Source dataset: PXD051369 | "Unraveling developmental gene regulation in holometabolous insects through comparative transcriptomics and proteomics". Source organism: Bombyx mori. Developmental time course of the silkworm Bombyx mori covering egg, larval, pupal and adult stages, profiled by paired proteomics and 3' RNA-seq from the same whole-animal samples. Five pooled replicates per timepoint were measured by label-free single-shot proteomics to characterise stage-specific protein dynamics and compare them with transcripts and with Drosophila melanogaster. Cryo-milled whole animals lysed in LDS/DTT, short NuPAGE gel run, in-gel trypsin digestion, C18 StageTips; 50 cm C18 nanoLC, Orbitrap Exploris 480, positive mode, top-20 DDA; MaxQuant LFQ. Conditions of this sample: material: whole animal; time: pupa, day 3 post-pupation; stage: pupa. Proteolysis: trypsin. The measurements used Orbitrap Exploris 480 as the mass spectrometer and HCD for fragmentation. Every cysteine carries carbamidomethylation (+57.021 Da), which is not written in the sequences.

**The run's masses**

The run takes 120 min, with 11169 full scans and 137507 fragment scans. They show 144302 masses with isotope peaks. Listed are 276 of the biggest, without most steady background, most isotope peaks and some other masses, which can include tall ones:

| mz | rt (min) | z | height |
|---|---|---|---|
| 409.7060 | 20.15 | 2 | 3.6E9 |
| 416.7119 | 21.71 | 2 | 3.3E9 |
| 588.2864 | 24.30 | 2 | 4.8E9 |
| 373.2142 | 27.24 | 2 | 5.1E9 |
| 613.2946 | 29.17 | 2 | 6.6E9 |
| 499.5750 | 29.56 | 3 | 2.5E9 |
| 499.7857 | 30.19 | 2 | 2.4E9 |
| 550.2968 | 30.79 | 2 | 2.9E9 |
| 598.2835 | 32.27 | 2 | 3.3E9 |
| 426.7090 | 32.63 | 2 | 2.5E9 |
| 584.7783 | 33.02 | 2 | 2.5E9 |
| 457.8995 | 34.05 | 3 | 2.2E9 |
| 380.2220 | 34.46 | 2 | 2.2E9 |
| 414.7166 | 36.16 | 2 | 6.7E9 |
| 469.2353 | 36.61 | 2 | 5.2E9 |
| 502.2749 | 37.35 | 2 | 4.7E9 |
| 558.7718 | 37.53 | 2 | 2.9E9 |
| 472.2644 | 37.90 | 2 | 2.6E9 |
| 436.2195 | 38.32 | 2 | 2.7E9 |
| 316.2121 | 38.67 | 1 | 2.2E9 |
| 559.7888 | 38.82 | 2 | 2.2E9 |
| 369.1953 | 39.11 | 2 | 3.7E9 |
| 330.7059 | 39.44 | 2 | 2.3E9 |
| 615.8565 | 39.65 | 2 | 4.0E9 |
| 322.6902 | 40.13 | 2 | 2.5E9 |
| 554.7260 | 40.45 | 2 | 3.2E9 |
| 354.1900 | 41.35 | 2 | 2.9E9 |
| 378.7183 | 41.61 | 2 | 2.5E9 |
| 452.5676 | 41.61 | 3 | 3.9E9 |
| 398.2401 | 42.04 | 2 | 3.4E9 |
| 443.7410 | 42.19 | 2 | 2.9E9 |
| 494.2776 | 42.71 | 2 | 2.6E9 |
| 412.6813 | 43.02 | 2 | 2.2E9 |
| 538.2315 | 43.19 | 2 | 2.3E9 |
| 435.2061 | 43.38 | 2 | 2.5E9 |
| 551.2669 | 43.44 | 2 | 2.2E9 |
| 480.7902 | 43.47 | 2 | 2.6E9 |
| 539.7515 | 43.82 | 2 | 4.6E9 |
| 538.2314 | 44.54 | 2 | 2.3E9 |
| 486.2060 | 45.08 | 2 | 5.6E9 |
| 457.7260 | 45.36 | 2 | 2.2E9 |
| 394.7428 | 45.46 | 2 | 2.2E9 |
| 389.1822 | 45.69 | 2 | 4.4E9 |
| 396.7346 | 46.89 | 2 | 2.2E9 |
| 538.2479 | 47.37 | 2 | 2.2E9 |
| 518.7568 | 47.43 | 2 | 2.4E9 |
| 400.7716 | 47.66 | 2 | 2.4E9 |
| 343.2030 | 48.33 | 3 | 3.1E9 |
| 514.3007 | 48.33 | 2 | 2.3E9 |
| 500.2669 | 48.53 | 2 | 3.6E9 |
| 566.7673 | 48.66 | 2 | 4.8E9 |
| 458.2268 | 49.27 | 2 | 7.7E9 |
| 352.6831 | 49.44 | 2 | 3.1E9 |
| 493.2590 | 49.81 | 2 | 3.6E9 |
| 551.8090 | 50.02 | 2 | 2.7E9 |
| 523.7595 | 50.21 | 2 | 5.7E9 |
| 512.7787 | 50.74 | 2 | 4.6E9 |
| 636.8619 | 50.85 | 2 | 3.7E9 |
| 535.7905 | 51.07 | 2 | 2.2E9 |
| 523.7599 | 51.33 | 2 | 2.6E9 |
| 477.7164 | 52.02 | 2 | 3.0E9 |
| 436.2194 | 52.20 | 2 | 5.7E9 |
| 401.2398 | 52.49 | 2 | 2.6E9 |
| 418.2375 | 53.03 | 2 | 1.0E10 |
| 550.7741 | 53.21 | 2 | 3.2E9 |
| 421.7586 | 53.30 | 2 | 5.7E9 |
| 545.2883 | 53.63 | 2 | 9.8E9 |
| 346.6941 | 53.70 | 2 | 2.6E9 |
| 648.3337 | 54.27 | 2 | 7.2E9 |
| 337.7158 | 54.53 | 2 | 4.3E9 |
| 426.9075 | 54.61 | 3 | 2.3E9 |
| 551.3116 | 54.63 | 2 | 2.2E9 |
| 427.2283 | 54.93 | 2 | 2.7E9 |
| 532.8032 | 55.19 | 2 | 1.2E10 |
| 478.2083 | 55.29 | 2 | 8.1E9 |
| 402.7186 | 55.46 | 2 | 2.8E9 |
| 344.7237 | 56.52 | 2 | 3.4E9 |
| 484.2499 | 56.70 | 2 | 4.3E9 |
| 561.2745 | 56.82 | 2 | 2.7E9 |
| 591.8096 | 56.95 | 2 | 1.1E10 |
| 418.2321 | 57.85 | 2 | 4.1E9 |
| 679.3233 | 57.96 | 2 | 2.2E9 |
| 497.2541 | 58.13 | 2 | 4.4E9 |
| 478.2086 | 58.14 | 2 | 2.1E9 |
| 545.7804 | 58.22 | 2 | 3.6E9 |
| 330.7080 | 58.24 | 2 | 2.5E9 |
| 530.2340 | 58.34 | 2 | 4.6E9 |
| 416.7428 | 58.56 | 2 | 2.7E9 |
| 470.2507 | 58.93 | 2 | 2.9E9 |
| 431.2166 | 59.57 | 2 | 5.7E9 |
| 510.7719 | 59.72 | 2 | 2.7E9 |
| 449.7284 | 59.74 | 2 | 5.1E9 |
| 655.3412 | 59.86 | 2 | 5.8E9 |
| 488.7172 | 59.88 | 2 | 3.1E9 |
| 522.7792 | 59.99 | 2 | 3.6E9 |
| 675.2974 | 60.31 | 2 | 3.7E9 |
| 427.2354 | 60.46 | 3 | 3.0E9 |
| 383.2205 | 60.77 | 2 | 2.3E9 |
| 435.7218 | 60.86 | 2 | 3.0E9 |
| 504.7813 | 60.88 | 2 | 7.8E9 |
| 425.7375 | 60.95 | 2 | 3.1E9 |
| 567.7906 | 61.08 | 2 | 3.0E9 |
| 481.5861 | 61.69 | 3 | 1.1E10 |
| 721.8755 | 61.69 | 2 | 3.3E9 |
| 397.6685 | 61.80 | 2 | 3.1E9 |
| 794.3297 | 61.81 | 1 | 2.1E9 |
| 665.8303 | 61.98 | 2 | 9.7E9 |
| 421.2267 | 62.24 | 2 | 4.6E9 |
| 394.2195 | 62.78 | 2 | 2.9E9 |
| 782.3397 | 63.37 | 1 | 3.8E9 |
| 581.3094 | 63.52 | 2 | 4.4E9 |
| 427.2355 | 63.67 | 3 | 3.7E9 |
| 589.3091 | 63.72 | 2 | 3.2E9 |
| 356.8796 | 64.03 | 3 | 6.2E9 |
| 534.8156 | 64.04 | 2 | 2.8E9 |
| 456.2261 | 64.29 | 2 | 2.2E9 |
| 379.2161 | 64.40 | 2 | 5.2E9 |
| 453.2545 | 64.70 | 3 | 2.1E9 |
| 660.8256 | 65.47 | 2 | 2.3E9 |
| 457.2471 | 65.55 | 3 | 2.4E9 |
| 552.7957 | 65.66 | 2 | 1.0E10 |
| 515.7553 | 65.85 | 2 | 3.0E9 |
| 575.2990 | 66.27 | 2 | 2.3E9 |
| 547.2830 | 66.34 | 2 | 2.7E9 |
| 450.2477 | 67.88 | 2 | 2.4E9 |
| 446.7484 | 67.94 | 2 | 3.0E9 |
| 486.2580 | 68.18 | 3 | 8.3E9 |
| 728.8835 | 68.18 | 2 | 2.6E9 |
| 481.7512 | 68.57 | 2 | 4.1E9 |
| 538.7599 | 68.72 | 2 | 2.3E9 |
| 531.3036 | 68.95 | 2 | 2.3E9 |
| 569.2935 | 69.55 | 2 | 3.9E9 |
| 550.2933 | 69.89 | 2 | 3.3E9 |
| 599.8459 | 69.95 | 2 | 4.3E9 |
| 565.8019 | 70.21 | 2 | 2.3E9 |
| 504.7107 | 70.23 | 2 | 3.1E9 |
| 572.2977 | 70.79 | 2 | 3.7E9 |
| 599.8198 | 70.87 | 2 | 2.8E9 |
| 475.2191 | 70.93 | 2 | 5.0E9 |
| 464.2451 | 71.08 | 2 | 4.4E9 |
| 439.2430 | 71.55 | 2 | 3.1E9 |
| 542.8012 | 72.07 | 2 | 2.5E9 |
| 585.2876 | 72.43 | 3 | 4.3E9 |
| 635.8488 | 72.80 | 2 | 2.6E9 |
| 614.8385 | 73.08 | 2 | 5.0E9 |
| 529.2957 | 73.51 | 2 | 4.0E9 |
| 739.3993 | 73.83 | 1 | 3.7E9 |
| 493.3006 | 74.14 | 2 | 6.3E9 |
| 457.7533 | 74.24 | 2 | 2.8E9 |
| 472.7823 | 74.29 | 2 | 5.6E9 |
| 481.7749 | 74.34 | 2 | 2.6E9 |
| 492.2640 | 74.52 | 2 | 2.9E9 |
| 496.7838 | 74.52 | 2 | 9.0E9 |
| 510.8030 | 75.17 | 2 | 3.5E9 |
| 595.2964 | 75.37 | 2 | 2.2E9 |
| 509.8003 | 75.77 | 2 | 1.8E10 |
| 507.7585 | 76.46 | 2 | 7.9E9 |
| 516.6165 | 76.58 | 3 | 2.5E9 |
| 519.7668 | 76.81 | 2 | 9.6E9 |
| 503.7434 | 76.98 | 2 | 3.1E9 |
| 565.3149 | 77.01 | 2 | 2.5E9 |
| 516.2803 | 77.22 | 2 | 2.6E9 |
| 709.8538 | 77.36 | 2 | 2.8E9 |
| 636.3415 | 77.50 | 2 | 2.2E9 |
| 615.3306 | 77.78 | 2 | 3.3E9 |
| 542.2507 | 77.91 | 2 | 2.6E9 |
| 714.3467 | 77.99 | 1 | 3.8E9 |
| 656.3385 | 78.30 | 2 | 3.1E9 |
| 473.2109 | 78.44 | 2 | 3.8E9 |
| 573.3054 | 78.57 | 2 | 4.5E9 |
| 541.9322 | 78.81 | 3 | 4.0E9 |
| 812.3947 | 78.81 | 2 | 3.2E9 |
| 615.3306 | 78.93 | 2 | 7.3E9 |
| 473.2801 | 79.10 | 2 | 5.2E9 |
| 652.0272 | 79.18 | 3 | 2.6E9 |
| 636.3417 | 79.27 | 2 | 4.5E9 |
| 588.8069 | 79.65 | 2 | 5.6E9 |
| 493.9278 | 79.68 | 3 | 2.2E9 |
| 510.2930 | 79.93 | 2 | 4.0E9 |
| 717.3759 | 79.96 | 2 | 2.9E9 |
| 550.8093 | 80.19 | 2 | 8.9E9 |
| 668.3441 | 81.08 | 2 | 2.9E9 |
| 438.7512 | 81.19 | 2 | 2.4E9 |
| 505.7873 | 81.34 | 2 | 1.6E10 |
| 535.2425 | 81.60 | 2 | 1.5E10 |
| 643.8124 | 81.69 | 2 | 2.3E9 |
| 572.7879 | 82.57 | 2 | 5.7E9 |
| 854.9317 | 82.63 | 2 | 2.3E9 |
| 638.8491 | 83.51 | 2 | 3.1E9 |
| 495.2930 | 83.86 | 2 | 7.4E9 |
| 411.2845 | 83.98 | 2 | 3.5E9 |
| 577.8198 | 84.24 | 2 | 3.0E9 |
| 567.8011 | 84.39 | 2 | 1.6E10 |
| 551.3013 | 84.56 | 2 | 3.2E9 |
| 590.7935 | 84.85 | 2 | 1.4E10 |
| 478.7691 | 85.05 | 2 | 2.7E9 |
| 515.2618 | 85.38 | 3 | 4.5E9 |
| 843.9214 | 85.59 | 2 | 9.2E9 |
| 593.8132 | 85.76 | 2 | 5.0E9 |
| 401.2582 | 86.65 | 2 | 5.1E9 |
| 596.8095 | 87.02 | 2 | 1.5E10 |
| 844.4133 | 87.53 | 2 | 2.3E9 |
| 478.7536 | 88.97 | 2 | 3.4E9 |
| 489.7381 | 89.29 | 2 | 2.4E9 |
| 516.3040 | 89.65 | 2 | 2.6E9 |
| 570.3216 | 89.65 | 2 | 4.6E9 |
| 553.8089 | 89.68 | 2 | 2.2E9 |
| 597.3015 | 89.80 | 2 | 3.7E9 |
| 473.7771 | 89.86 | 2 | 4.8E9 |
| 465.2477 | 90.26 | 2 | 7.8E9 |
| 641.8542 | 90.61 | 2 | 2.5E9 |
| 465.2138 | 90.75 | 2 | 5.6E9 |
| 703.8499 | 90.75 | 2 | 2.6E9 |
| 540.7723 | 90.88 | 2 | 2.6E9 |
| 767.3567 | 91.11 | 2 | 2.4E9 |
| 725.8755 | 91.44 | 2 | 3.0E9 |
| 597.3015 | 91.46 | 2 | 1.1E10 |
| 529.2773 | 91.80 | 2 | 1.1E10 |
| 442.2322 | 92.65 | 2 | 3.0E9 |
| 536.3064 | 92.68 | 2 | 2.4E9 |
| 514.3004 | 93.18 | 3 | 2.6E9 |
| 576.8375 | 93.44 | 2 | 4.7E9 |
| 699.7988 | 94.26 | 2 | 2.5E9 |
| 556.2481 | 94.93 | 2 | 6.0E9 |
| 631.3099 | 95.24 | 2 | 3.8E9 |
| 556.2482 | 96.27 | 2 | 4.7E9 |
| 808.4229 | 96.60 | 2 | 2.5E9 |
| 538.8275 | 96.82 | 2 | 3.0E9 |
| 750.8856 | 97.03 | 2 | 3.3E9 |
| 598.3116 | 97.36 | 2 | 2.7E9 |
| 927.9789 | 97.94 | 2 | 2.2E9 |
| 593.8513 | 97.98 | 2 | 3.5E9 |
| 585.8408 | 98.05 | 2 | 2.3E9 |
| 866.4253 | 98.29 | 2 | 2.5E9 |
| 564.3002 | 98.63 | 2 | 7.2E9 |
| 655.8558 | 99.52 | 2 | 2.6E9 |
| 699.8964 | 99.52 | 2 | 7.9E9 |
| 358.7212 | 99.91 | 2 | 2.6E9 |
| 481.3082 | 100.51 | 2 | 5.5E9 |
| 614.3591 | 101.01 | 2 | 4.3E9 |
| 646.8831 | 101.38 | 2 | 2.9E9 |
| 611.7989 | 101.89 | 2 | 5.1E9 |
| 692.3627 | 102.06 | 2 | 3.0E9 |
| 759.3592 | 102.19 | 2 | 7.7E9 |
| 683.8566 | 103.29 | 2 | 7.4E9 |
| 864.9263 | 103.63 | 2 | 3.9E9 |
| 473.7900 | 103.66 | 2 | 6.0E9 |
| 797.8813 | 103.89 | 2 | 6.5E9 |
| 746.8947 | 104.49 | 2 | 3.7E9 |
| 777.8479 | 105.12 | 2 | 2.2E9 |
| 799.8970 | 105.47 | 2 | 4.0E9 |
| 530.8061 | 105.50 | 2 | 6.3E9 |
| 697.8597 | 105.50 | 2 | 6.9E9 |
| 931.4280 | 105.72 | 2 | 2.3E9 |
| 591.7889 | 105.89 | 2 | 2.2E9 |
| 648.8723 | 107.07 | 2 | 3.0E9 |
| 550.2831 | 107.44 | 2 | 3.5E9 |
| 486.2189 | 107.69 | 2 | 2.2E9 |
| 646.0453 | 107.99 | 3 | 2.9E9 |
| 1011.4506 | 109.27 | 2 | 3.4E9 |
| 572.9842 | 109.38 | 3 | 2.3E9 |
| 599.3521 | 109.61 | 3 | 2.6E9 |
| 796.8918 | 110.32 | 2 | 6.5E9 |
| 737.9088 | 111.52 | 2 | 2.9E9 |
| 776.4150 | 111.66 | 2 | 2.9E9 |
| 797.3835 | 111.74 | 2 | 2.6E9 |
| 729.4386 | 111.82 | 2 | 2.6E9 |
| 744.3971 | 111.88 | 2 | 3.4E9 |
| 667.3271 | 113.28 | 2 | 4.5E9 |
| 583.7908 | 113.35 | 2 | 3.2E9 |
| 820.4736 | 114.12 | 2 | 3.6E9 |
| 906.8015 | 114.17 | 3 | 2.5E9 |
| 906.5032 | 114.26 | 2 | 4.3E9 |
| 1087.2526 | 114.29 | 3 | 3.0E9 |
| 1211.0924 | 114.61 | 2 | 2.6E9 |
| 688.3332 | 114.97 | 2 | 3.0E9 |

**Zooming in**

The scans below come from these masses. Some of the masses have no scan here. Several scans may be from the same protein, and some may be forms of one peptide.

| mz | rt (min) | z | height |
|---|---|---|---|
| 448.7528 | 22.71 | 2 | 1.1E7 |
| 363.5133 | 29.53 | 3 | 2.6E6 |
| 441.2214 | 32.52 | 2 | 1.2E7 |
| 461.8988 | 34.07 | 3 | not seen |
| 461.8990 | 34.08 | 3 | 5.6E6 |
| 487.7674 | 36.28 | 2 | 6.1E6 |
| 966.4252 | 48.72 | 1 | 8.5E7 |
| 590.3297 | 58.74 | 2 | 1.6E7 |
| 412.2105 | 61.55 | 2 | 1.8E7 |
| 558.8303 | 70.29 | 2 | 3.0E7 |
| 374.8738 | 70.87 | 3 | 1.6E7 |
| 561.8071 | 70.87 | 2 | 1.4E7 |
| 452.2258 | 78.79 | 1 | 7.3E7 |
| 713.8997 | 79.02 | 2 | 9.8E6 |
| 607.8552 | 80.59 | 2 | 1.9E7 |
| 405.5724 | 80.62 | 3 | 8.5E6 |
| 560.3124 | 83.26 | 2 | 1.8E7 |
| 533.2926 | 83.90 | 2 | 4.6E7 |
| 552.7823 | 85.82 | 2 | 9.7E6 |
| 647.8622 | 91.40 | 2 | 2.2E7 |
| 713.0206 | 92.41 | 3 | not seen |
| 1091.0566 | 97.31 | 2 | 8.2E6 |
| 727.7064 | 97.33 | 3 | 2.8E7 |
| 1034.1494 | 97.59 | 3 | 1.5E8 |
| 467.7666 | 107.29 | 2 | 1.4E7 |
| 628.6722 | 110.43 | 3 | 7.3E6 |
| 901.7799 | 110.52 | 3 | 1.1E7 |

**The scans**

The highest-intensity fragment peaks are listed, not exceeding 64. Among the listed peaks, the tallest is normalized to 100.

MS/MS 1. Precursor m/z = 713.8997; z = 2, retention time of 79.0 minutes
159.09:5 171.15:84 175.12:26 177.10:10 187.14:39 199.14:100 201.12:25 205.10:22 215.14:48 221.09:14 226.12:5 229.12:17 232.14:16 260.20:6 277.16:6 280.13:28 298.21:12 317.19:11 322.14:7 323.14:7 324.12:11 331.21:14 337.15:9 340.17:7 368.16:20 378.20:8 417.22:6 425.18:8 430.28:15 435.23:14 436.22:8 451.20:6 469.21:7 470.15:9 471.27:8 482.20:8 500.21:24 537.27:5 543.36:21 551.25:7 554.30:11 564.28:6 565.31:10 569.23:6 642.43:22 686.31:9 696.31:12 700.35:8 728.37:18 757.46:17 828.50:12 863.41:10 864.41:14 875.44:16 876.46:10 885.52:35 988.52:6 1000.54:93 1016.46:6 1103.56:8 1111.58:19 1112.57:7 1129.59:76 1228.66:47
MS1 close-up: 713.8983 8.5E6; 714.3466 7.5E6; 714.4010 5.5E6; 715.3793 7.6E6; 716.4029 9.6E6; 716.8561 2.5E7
Assigned peaks:
199.14	b2
1000.54	y10
171.15	a2
1129.59	y11
1228.66	y12
885.52	y9
175.12	y1
201.12	int. VE-28
642.43	y6
543.36	y5
1111.58	y11-18
757.46	y7
229.12	int. VE
232.14	y2
430.28	y4
331.21	y3
298.21	b3
828.50	y8
1112.57	y11-17
Call: VVVEN(+0.98)GADVIVVGR (0.99)
From: Uridine 5'-monophosphate synthase (692850, Q2F642)

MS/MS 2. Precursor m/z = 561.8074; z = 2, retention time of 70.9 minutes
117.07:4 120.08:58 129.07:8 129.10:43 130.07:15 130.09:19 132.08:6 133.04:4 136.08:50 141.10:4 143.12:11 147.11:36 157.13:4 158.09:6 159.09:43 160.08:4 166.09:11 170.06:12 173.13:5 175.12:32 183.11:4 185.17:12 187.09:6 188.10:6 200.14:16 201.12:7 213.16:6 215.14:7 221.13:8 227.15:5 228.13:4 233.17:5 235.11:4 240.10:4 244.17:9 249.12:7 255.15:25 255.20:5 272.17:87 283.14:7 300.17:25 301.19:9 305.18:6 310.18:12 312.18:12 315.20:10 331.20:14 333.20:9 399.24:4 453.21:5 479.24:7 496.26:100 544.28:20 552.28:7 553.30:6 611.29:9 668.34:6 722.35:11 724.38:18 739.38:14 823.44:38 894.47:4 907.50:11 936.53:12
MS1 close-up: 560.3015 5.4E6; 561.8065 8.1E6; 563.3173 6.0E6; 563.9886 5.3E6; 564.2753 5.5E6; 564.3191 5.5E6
Assigned peaks:
496.26	y4
272.17	a2
159.09	imm W
823.44	y7
175.12	y1
300.17	b2
724.38	y6
936.53	y8
611.29	y5
479.24	y4-17
158.09	y1-17
553.30	p-17^2
399.24	b3
Call: WLVLDPHSR (0.99)
From: Echinoderm microtubule-associated protein-like 2 (A0A8R2C697)

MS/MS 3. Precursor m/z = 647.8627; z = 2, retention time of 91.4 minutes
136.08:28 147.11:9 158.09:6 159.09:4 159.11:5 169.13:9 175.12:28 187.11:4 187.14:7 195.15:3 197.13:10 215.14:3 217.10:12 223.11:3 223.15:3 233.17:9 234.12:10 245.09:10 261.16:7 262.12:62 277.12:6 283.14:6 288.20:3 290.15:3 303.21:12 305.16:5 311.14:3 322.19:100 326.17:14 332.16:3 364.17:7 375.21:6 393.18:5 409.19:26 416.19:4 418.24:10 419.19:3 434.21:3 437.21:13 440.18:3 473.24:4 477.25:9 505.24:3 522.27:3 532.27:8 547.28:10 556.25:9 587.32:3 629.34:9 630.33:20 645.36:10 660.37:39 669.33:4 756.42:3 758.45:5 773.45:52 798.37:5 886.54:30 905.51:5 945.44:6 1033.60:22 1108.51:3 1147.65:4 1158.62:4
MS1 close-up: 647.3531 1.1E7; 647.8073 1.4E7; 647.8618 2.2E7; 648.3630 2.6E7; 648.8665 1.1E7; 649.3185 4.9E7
Assigned peaks:
262.12	b2
773.45	y6
660.37	y5
886.54	y7
409.19	b3
1033.60	y8
303.21	y2
547.28	y4
234.12	a2
418.24	y3
245.09	b2-17
233.17	int. FL-28
147.11	y1
261.16	int. FL
375.21	int. NFL
1147.65	y9
522.27	b4
505.24	b4-17
756.42	y6-17
Call: FNFLILEDRK (0.99)
From: Uridine 5'-monophosphate synthase (692850, Q2F642)

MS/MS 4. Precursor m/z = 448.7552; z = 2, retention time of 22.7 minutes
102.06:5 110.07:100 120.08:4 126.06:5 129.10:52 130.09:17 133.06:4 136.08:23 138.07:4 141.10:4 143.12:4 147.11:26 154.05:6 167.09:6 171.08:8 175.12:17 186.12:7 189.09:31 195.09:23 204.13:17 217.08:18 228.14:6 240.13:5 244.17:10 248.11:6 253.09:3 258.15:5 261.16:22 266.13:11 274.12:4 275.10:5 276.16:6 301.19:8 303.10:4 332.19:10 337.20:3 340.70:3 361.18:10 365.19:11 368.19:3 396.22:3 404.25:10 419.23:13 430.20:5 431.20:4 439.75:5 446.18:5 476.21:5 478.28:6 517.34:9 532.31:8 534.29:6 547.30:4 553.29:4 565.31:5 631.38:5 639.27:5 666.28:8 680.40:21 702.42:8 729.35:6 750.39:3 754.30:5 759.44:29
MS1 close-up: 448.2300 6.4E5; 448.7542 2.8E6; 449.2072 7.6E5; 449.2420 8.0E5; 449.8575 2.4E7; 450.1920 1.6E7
Assigned peaks:
110.07	imm H
129.10	y1-18
759.44	y9
147.11	y1
195.09	b2
261.16	y3
204.13	y2
130.09	y1-17
419.23	y5
266.13	b3
365.19	b4
332.19	y4
532.31	y6
702.42	y8
186.12	y2-18
248.11	b3-18
478.28	b5
167.09	a2
228.14	int. GAV
439.75	p-18^2
631.38	y7
258.15	y6-17^2
565.31	b6
547.30	b6-18
750.39	b9
337.20	a4
Call: HGAVLSAGGK (0.90)
From: Echinoderm microtubule-associated protein-like 2 (A0A8R2C697)

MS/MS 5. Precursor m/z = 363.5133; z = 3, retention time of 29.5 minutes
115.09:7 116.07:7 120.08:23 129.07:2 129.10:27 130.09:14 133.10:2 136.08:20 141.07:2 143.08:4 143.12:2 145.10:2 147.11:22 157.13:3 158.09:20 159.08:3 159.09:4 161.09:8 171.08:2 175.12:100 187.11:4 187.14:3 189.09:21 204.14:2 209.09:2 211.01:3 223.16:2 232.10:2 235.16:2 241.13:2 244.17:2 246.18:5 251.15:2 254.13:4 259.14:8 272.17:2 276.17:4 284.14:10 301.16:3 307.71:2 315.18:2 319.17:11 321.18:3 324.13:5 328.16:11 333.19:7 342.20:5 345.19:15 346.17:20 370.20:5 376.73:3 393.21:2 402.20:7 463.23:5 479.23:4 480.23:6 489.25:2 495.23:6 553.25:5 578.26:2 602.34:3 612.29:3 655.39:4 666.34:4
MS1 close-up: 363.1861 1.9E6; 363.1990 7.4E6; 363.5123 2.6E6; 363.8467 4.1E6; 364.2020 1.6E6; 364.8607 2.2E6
Assigned peaks:
129.10	a2
147.11	y1
130.09	y1-17
402.20	y6^2
495.23	y8^2
463.23	y8-64^2
246.18	y2
553.25	y4
370.20	y6-64^2
666.34	y5
602.34	y5-64
489.25	y4-64
Call: VGEHICM(+15.99)VK (0.99)
From: Uridine 5'-monophosphate synthase (692850, Q2F642)

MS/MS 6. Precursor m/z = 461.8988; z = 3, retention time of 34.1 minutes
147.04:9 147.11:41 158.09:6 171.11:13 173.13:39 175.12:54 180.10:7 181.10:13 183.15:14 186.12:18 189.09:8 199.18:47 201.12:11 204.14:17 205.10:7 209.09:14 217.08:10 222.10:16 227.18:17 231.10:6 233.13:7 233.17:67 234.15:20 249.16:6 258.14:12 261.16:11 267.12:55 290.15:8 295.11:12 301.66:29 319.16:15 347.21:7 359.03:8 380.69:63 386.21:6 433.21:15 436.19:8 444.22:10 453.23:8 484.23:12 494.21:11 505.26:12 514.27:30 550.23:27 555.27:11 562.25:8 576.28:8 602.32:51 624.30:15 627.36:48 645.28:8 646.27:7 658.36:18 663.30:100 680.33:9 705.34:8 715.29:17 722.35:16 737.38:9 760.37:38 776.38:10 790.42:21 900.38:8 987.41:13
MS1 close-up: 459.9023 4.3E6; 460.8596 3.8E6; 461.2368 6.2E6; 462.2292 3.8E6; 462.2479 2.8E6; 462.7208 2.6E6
Assigned peaks:
175.12	y1
199.18	a2
227.18	b2
987.41	y9
484.23	y4
494.21	y9^2
555.27	y5
900.38	y8
290.15	y2
158.09	y1-17
Call: LIVASGQCAGHDR (0.99)
From: Echinoderm microtubule-associated protein-like 2 (A0A8R2C697)

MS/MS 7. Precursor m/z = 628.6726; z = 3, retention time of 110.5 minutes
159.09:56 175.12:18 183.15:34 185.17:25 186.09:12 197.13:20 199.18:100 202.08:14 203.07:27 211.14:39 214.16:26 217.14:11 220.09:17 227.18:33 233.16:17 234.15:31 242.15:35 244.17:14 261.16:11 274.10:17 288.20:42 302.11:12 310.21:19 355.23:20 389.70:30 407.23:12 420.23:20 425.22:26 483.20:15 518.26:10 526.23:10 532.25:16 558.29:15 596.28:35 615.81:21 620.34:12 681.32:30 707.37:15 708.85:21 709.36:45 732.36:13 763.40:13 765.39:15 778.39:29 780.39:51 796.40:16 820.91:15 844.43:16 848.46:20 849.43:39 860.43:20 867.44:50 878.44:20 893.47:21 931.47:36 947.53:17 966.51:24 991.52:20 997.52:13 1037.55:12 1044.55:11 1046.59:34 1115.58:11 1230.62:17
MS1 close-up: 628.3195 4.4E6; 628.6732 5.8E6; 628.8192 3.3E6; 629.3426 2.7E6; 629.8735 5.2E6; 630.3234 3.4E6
Assigned peaks:
199.18	a2
159.09	imm W
931.47	y8
227.18	b2
234.15	y2
425.22	int. LSHS
708.85	y12^2
615.81	y11^2
420.23	y3
355.23	b3
1230.62	y11
844.43	y7
558.29	y10^2
707.37	y6
765.39	y13^2
820.91	y14-17^2
620.34	y5
1044.55	y9
1115.58	y10
Call: LLQLWDALSHSTVWSK (0.99)
From: Echinoderm microtubule-associated protein-like 2 (A0A8R2C697)

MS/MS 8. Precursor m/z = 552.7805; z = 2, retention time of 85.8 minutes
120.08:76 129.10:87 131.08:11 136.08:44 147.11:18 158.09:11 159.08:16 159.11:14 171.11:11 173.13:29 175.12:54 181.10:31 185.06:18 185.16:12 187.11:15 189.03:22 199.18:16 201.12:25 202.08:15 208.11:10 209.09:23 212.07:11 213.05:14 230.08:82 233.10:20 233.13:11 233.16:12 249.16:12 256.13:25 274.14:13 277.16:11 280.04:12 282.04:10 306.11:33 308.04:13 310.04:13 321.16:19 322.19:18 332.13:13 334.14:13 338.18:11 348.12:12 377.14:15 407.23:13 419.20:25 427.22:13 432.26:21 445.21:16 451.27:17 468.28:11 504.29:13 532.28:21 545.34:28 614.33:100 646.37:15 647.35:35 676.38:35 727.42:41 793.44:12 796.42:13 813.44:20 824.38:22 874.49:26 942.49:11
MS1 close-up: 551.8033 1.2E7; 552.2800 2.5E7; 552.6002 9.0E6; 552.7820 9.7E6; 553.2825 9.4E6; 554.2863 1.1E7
Assigned peaks:
614.33	y4
230.08	b2
120.08	imm F
175.12	y1
136.08	imm Y
727.42	y5
874.49	y6
321.16	y2-17
451.27	y3
202.08	a2
377.14	b3
213.05	b2-17
158.09	y1-17
338.18	y2
212.07	b2-18
Call: DNFIYIYR via the M+1 peak (0.99)
From: Echinoderm microtubule-associated protein-like 2 (A0A8R2C697)

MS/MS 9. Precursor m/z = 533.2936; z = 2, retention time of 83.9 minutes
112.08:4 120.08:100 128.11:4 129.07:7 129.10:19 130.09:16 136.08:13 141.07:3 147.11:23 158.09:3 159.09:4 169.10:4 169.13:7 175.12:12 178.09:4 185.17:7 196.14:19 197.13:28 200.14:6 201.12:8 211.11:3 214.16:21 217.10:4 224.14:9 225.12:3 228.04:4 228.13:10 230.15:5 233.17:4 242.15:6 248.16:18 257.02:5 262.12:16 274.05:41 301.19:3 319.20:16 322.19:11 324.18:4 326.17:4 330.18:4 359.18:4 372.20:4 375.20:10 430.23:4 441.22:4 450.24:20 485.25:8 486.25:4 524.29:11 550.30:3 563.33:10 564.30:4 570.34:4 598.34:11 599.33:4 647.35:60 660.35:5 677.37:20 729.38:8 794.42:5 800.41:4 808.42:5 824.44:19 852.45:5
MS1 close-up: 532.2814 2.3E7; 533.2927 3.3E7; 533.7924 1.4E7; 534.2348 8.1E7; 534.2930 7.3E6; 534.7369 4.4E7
Assigned peaks:
120.08	imm F
147.11	y1
214.16	a2
677.37	y6
450.24	y4
824.44	y7
129.10	y1-18
248.16	y2
262.12	int. FN
319.20	y3
130.09	y1-17
598.34	b5-18
524.29	p-18^2
563.33	y5
228.13	int. NI
375.20	int. LFN
224.14	b2-18
485.25	b4-18
729.38	b6-18
242.15	b2
200.14	int. NI-28
230.15	y2-18
330.18	y6-18^2
800.41	b7-18
372.20	b3-17
359.18	int. NIM
225.12	b2-17
301.19	y3-18
Call: QLFNIMATK (0.99)
From: Uridine 5'-monophosphate synthase (692850, Q2F642)

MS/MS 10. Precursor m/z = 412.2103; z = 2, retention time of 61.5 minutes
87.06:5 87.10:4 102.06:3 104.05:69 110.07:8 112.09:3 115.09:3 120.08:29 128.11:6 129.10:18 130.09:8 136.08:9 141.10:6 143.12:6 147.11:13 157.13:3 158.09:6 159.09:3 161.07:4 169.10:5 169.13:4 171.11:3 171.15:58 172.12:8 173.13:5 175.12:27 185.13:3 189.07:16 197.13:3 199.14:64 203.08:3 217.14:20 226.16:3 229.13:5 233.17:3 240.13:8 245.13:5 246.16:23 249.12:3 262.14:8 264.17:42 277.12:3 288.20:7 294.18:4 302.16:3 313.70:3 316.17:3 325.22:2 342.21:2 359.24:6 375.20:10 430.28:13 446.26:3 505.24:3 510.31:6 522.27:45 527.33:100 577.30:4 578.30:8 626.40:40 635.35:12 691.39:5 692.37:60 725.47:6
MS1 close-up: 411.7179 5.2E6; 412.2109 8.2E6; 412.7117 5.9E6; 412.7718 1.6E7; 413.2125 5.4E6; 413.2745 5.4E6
Assigned peaks:
104.05	imm M
692.37	y6
522.27	y4
120.08	imm F
175.12	y1
246.16	y2
189.07	b2
635.35	y5
375.20	y3
158.09	y1-17
229.13	y2-17
161.07	a2
505.24	y4-17
302.16	b3
102.06	imm E
112.09	imm R-17
Call: MGIFEAR (0.99)
From: Echinoderm microtubule-associated protein-like 2 (A0A8R2C697)
Apparently also in the isolation window: VVVPAALR, charge 2, m/z 412.77; its peaks: b2 199.14, y2 288.20, y3 359.24, y4 430.28, y5 527.33, y6 626.40

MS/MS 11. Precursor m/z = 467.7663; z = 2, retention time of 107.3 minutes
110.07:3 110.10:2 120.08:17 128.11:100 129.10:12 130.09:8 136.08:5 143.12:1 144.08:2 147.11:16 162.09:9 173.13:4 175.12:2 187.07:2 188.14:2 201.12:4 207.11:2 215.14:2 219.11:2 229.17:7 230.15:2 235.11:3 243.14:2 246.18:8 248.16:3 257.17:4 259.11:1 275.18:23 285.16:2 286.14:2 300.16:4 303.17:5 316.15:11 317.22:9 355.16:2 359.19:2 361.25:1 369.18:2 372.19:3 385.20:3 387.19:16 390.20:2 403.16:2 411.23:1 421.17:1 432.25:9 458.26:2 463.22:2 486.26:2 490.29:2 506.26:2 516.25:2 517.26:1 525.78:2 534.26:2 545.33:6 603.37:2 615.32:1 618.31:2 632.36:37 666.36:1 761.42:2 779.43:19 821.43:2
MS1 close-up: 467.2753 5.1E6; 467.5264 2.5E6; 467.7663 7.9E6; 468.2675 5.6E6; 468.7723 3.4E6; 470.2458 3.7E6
Assigned peaks:
128.11	a1
632.36	y6
275.18	a2
779.43	y7
120.08	imm F
147.11	y1
387.19	int. SIDA
129.10	y1-18
316.15	int. SID
317.22	y3
432.25	y4
130.09	y1-17
246.18	y2
545.33	y5
303.17	b2
201.12	int. SI
173.13	int. SI-28
300.16	int. IDA
372.19	b3-18
235.11	int. FS
463.22	int. FSID
390.20	b3
285.16	b2-18
761.42	y7-18
618.31	b5
286.14	int. DAV
187.07	int. DA
207.11	int. FS-28
Call: (+42.01)-LFSIDAVK (0.80)
From: Uridine 5'-monophosphate synthase (692850, Q2F642), if the peptide is right

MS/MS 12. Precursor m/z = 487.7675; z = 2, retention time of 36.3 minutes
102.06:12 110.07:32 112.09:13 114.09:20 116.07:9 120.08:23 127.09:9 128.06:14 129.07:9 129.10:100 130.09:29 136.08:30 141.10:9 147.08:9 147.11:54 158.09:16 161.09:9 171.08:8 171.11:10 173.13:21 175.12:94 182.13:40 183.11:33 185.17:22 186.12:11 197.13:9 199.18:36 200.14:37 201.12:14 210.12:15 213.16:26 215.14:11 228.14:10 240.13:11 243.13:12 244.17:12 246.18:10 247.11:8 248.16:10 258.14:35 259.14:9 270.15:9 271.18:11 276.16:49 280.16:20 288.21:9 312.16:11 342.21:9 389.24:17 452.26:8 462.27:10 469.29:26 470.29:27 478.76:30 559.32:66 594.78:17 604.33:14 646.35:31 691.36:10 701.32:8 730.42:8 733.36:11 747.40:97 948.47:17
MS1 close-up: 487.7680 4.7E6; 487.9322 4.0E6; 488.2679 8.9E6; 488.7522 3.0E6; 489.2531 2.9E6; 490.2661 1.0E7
Assigned peaks:
747.40	y7
175.12	y1
559.32	y5
200.14	a2
646.35	y6
478.76	p-18^2
280.16	y5^2
158.09	y1-17
210.12	b2-18
112.09	imm R-17
271.18	y2-17
312.16	b3-17
462.27	y4
228.14	b2
288.21	y2
Call: QVTSPSSLR (0.99)
From: Echinoderm microtubule-associated protein-like 2 (A0A8R2C697)

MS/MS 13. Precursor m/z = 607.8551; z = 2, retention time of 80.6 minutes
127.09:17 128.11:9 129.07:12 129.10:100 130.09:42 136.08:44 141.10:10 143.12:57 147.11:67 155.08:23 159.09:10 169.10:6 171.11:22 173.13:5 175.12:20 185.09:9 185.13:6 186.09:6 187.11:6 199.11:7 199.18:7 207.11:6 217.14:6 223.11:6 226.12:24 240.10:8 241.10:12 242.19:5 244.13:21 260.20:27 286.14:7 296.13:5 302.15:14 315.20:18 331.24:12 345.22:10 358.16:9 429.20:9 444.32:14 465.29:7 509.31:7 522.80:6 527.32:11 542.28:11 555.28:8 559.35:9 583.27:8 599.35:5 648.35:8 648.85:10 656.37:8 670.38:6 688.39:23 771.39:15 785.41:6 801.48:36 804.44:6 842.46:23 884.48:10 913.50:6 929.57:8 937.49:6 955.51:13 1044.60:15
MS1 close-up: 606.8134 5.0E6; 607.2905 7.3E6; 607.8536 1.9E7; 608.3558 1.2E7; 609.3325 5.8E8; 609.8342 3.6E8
Assigned peaks:
129.10	y1-18
147.11	y1
143.12	a2
130.09	y1-17
801.48	y7
260.20	y2
688.39	y6
171.11	b2
244.13	int. DK
1044.60	y9
771.39	b7
444.32	y4
955.51	b9
331.24	y3
527.32	b5
884.48	b8
358.16	int. LED
429.20	int. EDLA
559.35	y5
929.57	y8
656.37	b6
465.29	y8^2
509.31	b5-18
286.14	b3
185.13	int. LA
522.80	y9^2
670.38	y6-18
242.19	y2-18
Call: GLDKLEDLALK (0.99)
From: Uridine 5'-monophosphate synthase (692850, Q2F642)

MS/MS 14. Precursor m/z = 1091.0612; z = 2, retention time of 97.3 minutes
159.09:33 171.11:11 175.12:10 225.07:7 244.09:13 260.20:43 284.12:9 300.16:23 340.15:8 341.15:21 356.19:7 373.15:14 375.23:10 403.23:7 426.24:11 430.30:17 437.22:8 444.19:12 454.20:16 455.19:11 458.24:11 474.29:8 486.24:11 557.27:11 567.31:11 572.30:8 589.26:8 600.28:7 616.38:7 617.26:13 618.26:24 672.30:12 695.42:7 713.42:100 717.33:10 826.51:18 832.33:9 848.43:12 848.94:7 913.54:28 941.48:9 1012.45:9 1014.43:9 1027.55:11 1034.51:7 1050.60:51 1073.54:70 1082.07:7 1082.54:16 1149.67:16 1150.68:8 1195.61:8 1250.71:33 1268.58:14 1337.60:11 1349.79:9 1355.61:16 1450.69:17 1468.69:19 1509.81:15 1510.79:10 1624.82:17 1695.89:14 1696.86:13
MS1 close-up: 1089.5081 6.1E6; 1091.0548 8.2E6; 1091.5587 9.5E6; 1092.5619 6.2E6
Assigned peaks:
713.42	y7
1050.60	y10
260.20	y2
159.09	imm W
1250.71	y12
913.54	y9
300.16	b3
341.15	int. PGEG
1468.69	b13
826.51	y8
1450.69	b13-18
430.30	y4
1624.82	y15
1149.67	y11
1082.54	p-17^2
1355.61	b12
1509.81	y14
1695.89	y16
373.15	int. GEW
1268.58	b11
244.09	int. GEG
444.19	int. GEWA
672.30	b6
848.43	y16^2
171.11	b2
567.31	int. PGEGIL
1337.60	b12-18
486.24	b4
458.24	a4
557.27	b5
1349.79	y13
1014.43	b9-18
832.33	b7
284.12	int. PGE
941.48	y17^2
1034.51	y19^2
695.42	y7-18
1082.07	p-18^2
Call: IGEWADCVTVHSLPGEGILK (0.99)
From: Uridine 5'-monophosphate synthase (692850, Q2F642)

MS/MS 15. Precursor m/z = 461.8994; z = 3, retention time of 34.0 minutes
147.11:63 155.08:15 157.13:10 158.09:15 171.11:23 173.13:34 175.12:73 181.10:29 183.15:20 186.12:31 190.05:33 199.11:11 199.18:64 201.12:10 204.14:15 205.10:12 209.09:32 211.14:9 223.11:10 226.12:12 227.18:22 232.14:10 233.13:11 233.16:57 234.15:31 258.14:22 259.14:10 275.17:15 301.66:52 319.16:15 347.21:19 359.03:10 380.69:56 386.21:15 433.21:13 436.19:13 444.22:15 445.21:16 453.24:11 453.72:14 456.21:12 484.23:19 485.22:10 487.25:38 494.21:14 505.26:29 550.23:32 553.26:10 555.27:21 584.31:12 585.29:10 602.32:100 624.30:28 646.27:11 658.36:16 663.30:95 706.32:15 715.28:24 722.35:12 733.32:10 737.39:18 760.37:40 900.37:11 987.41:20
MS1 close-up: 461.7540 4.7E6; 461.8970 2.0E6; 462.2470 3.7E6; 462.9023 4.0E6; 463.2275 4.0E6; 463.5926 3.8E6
The same precursor as scan 6 and at about the same time. The peaks in common include scan 6's b2, y1, y4, y5, y8, y9 and y9^2.
Assigned peaks:
175.12	y1
199.18	a2
227.18	b2
555.27	y5
987.41	y9
484.23	y4
158.09	y1-17
494.21	y9^2
205.10	y3-18^2
900.37	y8
Call: LIVASGQCAGHDR (0.99)
From: Echinoderm microtubule-associated protein-like 2 (A0A8R2C697)

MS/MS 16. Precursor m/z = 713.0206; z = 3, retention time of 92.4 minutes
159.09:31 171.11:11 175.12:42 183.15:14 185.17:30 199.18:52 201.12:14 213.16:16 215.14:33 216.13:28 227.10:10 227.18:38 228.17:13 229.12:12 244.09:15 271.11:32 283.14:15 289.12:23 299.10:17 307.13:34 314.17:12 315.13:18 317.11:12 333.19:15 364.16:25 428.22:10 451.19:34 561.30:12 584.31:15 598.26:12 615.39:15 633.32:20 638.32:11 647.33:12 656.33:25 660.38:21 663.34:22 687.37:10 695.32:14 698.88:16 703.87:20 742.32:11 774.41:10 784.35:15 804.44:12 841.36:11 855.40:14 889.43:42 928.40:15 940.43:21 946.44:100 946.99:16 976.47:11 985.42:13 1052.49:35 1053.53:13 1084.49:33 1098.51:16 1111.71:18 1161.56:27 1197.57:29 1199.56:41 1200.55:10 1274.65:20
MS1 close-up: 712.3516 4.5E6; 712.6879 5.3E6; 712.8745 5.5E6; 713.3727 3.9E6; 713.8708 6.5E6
Assigned peaks: nothing assigned
Call: unassigned

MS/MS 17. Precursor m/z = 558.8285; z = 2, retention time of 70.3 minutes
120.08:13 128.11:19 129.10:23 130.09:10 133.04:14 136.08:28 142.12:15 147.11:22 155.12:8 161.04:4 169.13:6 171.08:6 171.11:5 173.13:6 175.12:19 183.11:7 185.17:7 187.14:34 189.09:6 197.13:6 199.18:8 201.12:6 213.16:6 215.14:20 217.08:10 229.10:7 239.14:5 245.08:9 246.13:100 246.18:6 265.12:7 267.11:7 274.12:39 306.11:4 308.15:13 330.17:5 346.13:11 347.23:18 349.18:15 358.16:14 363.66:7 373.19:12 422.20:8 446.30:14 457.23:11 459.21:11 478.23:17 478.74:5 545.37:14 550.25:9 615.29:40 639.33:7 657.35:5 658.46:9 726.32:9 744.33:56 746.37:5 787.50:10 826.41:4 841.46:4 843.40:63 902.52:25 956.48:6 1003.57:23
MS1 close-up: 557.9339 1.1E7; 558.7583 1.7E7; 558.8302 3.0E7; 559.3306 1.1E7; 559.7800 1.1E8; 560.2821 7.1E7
Assigned peaks:
187.14	a2
902.52	y8
1003.57	y9
129.10	y1-18
147.11	y1
215.14	b2
347.23	y3
446.30	y4
545.37	y5
358.16	int. DEI
459.21	b4
457.23	int. DEIV
346.13	int. TDE
130.09	y1-17
787.50	y7
658.46	y6
197.13	b2-18
246.18	y2
330.17	b3
Call: ITDEIVVTVK (0.99)
From: Uridine 5'-monophosphate synthase (692850, Q2F642)

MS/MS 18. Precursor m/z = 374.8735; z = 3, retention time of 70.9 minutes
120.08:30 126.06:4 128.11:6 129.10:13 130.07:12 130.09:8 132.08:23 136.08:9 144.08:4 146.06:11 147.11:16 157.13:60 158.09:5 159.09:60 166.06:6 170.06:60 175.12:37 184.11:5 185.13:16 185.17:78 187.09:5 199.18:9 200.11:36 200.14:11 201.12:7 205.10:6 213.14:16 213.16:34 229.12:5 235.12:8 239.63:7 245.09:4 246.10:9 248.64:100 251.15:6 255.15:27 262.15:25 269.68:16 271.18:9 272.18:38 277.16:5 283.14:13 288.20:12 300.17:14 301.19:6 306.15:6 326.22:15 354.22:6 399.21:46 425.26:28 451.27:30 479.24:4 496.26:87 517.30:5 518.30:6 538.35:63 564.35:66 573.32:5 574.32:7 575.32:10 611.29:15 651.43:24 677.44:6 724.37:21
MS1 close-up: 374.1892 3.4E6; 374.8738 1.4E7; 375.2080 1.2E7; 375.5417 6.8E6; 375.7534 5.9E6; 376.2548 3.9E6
The same neutral mass as scan 2, at another charge and at about the same time. The peaks in common include scan 2's b2, y1, y4, y5 and y6.
Assigned peaks:
248.64	y4^2
496.26	y4
159.09	imm W
399.21	y3
272.18	a2
175.12	y1
200.11	y3^2
262.15	y2
724.37	y6
611.29	y5
300.17	b2
239.63	y4-18^2
306.15	y5^2
158.09	y1-17
479.24	y4-17
Call: WLVLDPHSR (0.99)
From: Echinoderm microtubule-associated protein-like 2 (A0A8R2C697)

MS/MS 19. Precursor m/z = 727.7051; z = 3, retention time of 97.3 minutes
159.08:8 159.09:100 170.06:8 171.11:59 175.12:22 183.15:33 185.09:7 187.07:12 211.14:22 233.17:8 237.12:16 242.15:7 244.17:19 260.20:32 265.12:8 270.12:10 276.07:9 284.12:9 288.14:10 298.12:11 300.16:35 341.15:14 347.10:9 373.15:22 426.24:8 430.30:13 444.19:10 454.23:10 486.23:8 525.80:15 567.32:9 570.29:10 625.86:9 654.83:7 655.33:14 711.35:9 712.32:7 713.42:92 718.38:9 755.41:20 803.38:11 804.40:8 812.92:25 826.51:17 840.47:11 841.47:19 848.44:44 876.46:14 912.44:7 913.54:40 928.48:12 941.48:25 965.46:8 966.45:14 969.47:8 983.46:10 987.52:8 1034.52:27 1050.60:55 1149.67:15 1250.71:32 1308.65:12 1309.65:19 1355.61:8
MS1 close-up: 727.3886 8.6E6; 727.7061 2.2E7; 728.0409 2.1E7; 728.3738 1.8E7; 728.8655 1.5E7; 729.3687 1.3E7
Same neutral mass as scan 14, in a different charge state and at about the same time. Recurring here: scan 14's y8, y9, y10, y11, y12, y16^2, y17^2 and y19^2.
Assigned peaks:
159.09	imm W
713.42	y7
171.11	b2
1050.60	y10
848.44	y16^2
913.54	y9
300.16	b3
183.15	int. LP-28
260.20	y2
1250.71	y12
1034.52	y19^2
812.92	y15^2
941.48	y17^2
211.14	int. LP
373.15	int. GEW
755.41	y14^2
826.51	y8
1149.67	y11
525.80	y10^2
341.15	int. PGEG
430.30	y4
454.23	int. PGEGI
347.10	int. ADC
567.32	int. PGEGIL
284.12	int. PGE
625.86	y12^2
276.07	int. DC
486.23	b4
1355.61	b12
Call: IGEWADCVTVHSLPGEGILK (0.99)
From: Uridine 5'-monophosphate synthase (692850, Q2F642)

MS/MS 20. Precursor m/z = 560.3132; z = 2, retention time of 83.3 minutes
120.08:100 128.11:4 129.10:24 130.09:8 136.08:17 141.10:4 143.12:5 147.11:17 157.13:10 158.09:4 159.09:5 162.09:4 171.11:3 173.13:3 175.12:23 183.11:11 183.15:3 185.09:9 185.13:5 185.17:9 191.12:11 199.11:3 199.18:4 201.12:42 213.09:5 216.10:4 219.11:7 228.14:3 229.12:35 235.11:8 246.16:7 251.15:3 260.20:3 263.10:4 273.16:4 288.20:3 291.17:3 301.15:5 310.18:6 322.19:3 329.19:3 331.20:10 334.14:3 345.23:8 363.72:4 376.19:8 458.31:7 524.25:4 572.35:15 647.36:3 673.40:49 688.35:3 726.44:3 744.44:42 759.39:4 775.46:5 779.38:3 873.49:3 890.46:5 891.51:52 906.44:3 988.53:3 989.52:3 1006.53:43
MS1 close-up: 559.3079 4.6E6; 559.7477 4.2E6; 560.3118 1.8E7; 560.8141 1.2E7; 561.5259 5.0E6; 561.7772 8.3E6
Assigned peaks:
120.08	imm F
891.51	y8
673.40	y6
1006.53	y9
201.12	a2
744.44	y7
229.12	b2
175.12	y1
572.35	y5
191.12	int. FA-28
345.23	y3
235.11	int. DF-28
376.19	b3
219.11	int. FA
246.16	y2
458.31	y4
143.12	int. VA-28
263.10	int. DF
363.72	y7-18^2
216.10	int. TN
158.09	y1-17
873.49	y8-18
988.53	y9-18
329.19	int. TNL
171.11	int. VA
228.14	int. NL
Call: IDFATNLVAR (0.99)
From: Uridine 5'-monophosphate synthase (692850, Q2F642)

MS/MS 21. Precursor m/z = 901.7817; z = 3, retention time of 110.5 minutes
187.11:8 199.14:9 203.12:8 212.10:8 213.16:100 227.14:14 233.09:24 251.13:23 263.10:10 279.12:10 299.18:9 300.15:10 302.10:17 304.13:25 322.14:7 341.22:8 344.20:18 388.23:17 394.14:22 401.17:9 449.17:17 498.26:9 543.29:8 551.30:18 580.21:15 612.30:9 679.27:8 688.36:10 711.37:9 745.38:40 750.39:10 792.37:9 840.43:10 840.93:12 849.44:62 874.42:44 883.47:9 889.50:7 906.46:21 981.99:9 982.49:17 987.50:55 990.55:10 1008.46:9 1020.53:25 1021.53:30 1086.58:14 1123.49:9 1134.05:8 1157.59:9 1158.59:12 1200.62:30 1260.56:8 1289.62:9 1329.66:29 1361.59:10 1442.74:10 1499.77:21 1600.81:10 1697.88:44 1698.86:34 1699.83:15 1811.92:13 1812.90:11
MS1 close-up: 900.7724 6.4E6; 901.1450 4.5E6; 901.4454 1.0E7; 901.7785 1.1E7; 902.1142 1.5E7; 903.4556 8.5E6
Assigned peaks:
213.16	b2
849.44	y16^2
987.50	y9
874.42	y8
1697.88	y16
745.38	y7
1200.62	y11
1329.66	y12
394.14	int. MFD
1499.77	y14
906.46	y17^2
551.30	y5
344.20	b3
388.23	y4
302.10	int. DAD
449.17	int. FDAD
1086.58	y10
1811.92	y17
840.93	y16-17^2
279.12	int. MF
263.10	int. FD
750.39	y14^2
1600.81	y15
1442.74	y13
840.43	y16-18^2
300.15	int. GLE
688.36	y6
401.17	int. DADV
498.26	int. PTGLE
612.30	int. PTGLEN
792.37	b7
212.10	int. NP
Call: IVMFDADVNPTGLENVIEGHYGGVR via the M+1 peak (0.99)
From: Echinoderm microtubule-associated protein-like 2 (A0A8R2C697)

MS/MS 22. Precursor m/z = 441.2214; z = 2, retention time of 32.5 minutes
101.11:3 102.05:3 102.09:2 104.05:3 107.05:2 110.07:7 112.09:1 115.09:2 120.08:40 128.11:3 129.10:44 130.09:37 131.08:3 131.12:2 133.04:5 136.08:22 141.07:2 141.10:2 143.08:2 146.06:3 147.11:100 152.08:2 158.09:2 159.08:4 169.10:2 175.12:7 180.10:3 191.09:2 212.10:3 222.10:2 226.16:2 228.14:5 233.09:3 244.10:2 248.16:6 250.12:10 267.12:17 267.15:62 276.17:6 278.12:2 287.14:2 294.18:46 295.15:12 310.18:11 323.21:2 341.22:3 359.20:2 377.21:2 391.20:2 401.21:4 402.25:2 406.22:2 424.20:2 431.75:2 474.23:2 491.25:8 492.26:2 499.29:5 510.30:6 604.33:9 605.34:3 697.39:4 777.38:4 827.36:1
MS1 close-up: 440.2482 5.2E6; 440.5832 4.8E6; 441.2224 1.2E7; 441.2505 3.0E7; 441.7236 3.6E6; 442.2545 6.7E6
Assigned peaks:
147.11	y1
129.10	y1-18
130.09	y1-17
136.08	imm Y
250.12	a2
604.33	y5
491.25	y4
248.16	y2
101.11	imm K
102.05	imm E
359.20	y3-18
391.20	b3
278.12	b2
Call: NYLNETK (0.35)
From: Uridine 5'-monophosphate synthase (692850, Q2F642), if the peptide is right

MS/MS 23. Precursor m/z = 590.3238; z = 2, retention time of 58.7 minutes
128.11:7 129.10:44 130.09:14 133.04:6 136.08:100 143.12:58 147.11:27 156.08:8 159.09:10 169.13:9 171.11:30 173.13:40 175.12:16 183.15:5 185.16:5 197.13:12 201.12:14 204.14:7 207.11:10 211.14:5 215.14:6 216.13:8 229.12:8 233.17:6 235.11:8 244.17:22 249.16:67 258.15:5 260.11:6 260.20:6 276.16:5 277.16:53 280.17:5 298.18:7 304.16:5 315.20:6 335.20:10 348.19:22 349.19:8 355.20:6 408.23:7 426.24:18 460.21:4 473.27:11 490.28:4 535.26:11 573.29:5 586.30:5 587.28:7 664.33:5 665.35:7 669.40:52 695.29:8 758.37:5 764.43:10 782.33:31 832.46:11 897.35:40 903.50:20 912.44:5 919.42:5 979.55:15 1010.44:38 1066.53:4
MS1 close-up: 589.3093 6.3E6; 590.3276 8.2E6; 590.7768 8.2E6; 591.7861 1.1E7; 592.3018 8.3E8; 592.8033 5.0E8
Assigned peaks:
136.08	imm Y
249.16	a2
277.16	b2
669.40	y6
129.10	y1-18
173.13	int. VT-28
147.11	y1
244.17	y2
348.19	b3
903.50	y8
426.24	int. PVTQ
130.09	y1-17
201.12	int. VT
197.13	int. PV
473.27	y4
832.46	y7
335.20	y6^2
207.11	int. YA-28
169.13	int. PV-28
235.11	int. YA
298.18	int. PVT
355.20	y3-17
280.17	int. PVT-18
Call: LYAYPVTQPK (0.99)
From: Echinoderm microtubule-associated protein-like 2 (A0A8R2C697)

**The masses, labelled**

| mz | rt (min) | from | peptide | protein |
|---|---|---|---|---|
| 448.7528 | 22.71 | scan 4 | HGAVLSAGGK | Echinoderm microtubule-associated protein-like 2 (A0A8R2C697) |
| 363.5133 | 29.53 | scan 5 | VGEHICM(+15.99)VK | Uridine 5'-monophosphate synthase (Q2F642) |
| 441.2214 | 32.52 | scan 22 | NYLNETK (only a guess) | Uridine 5'-monophosphate synthase (Q2F642), if the peptide is right |
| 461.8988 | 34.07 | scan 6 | LIVASGQCAGHDR | Echinoderm microtubule-associated protein-like 2 (A0A8R2C697) |
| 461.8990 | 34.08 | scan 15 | LIVASGQCAGHDR | Echinoderm microtubule-associated protein-like 2 (A0A8R2C697) |
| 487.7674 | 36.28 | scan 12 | QVTSPSSLR | Echinoderm microtubule-associated protein-like 2 (A0A8R2C697) |
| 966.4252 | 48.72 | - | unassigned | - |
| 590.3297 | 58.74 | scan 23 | LYAYPVTQPK | Echinoderm microtubule-associated protein-like 2 (A0A8R2C697) |
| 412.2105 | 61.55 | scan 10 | MGIFEAR | Echinoderm microtubule-associated protein-like 2 (A0A8R2C697) |
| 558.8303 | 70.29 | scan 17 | ITDEIVVTVK | Uridine 5'-monophosphate synthase (Q2F642) |
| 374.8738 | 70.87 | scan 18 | WLVLDPHSR | Echinoderm microtubule-associated protein-like 2 (A0A8R2C697) |
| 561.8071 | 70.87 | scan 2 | WLVLDPHSR | Echinoderm microtubule-associated protein-like 2 (A0A8R2C697) |
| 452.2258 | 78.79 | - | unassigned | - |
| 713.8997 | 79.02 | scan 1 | VVVEN(+0.98)GADVIVVGR | Uridine 5'-monophosphate synthase (Q2F642) |
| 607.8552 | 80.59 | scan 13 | GLDKLEDLALK | Uridine 5'-monophosphate synthase (Q2F642) |
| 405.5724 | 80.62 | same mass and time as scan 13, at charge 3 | GLDKLEDLALK | Uridine 5'-monophosphate synthase (Q2F642) |
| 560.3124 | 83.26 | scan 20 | IDFATNLVAR | Uridine 5'-monophosphate synthase (Q2F642) |
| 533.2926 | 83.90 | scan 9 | QLFNIMATK | Uridine 5'-monophosphate synthase (Q2F642) |
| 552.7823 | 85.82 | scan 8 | DNFIYIYR via the M+1 peak | Echinoderm microtubule-associated protein-like 2 (A0A8R2C697) |
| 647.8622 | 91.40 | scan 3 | FNFLILEDRK | Uridine 5'-monophosphate synthase (Q2F642) |
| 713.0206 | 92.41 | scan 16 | unassigned | - |
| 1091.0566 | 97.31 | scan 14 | IGEWADCVTVHSLPGEGILK | Uridine 5'-monophosphate synthase (Q2F642) |
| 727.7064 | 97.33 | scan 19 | IGEWADCVTVHSLPGEGILK | Uridine 5'-monophosphate synthase (Q2F642) |
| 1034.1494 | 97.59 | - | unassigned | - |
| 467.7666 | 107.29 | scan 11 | (+42.01)-LFSIDAVK (uncertain) | Uridine 5'-monophosphate synthase (Q2F642), if the peptide is right |
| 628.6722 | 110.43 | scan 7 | LLQLWDALSHSTVWSK | Echinoderm microtubule-associated protein-like 2 (A0A8R2C697) |
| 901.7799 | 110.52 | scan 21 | IVMFDADVNPTGLENVIEGHYGGVR via the M+1 peak | Echinoderm microtubule-associated protein-like 2 (A0A8R2C697) |

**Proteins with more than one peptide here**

- Scans 1, 3, 5, 9, 13, 14, 17, 19 and 20: 8 peptides of Uridine 5'-monophosphate synthase (692850, Q2F642). These scans cover residues 2-12, 186-195, 221-239, 262-270, 294-303, 322-341 and 428-441 of its 473 residues. Scans 11 and 22 may belong here too.
- Scans 2, 4, 6, 7, 8, 10, 12, 15, 18, 21 and 23: 9 peptides of Echinoderm microtubule-associated protein-like 2 (A0A8R2C697). These scans cover residues 346-358, 473-479, 535-544, 548-572, 631-646, 673-681, 712-719, 771-779 and 830-839 of its 880 residues.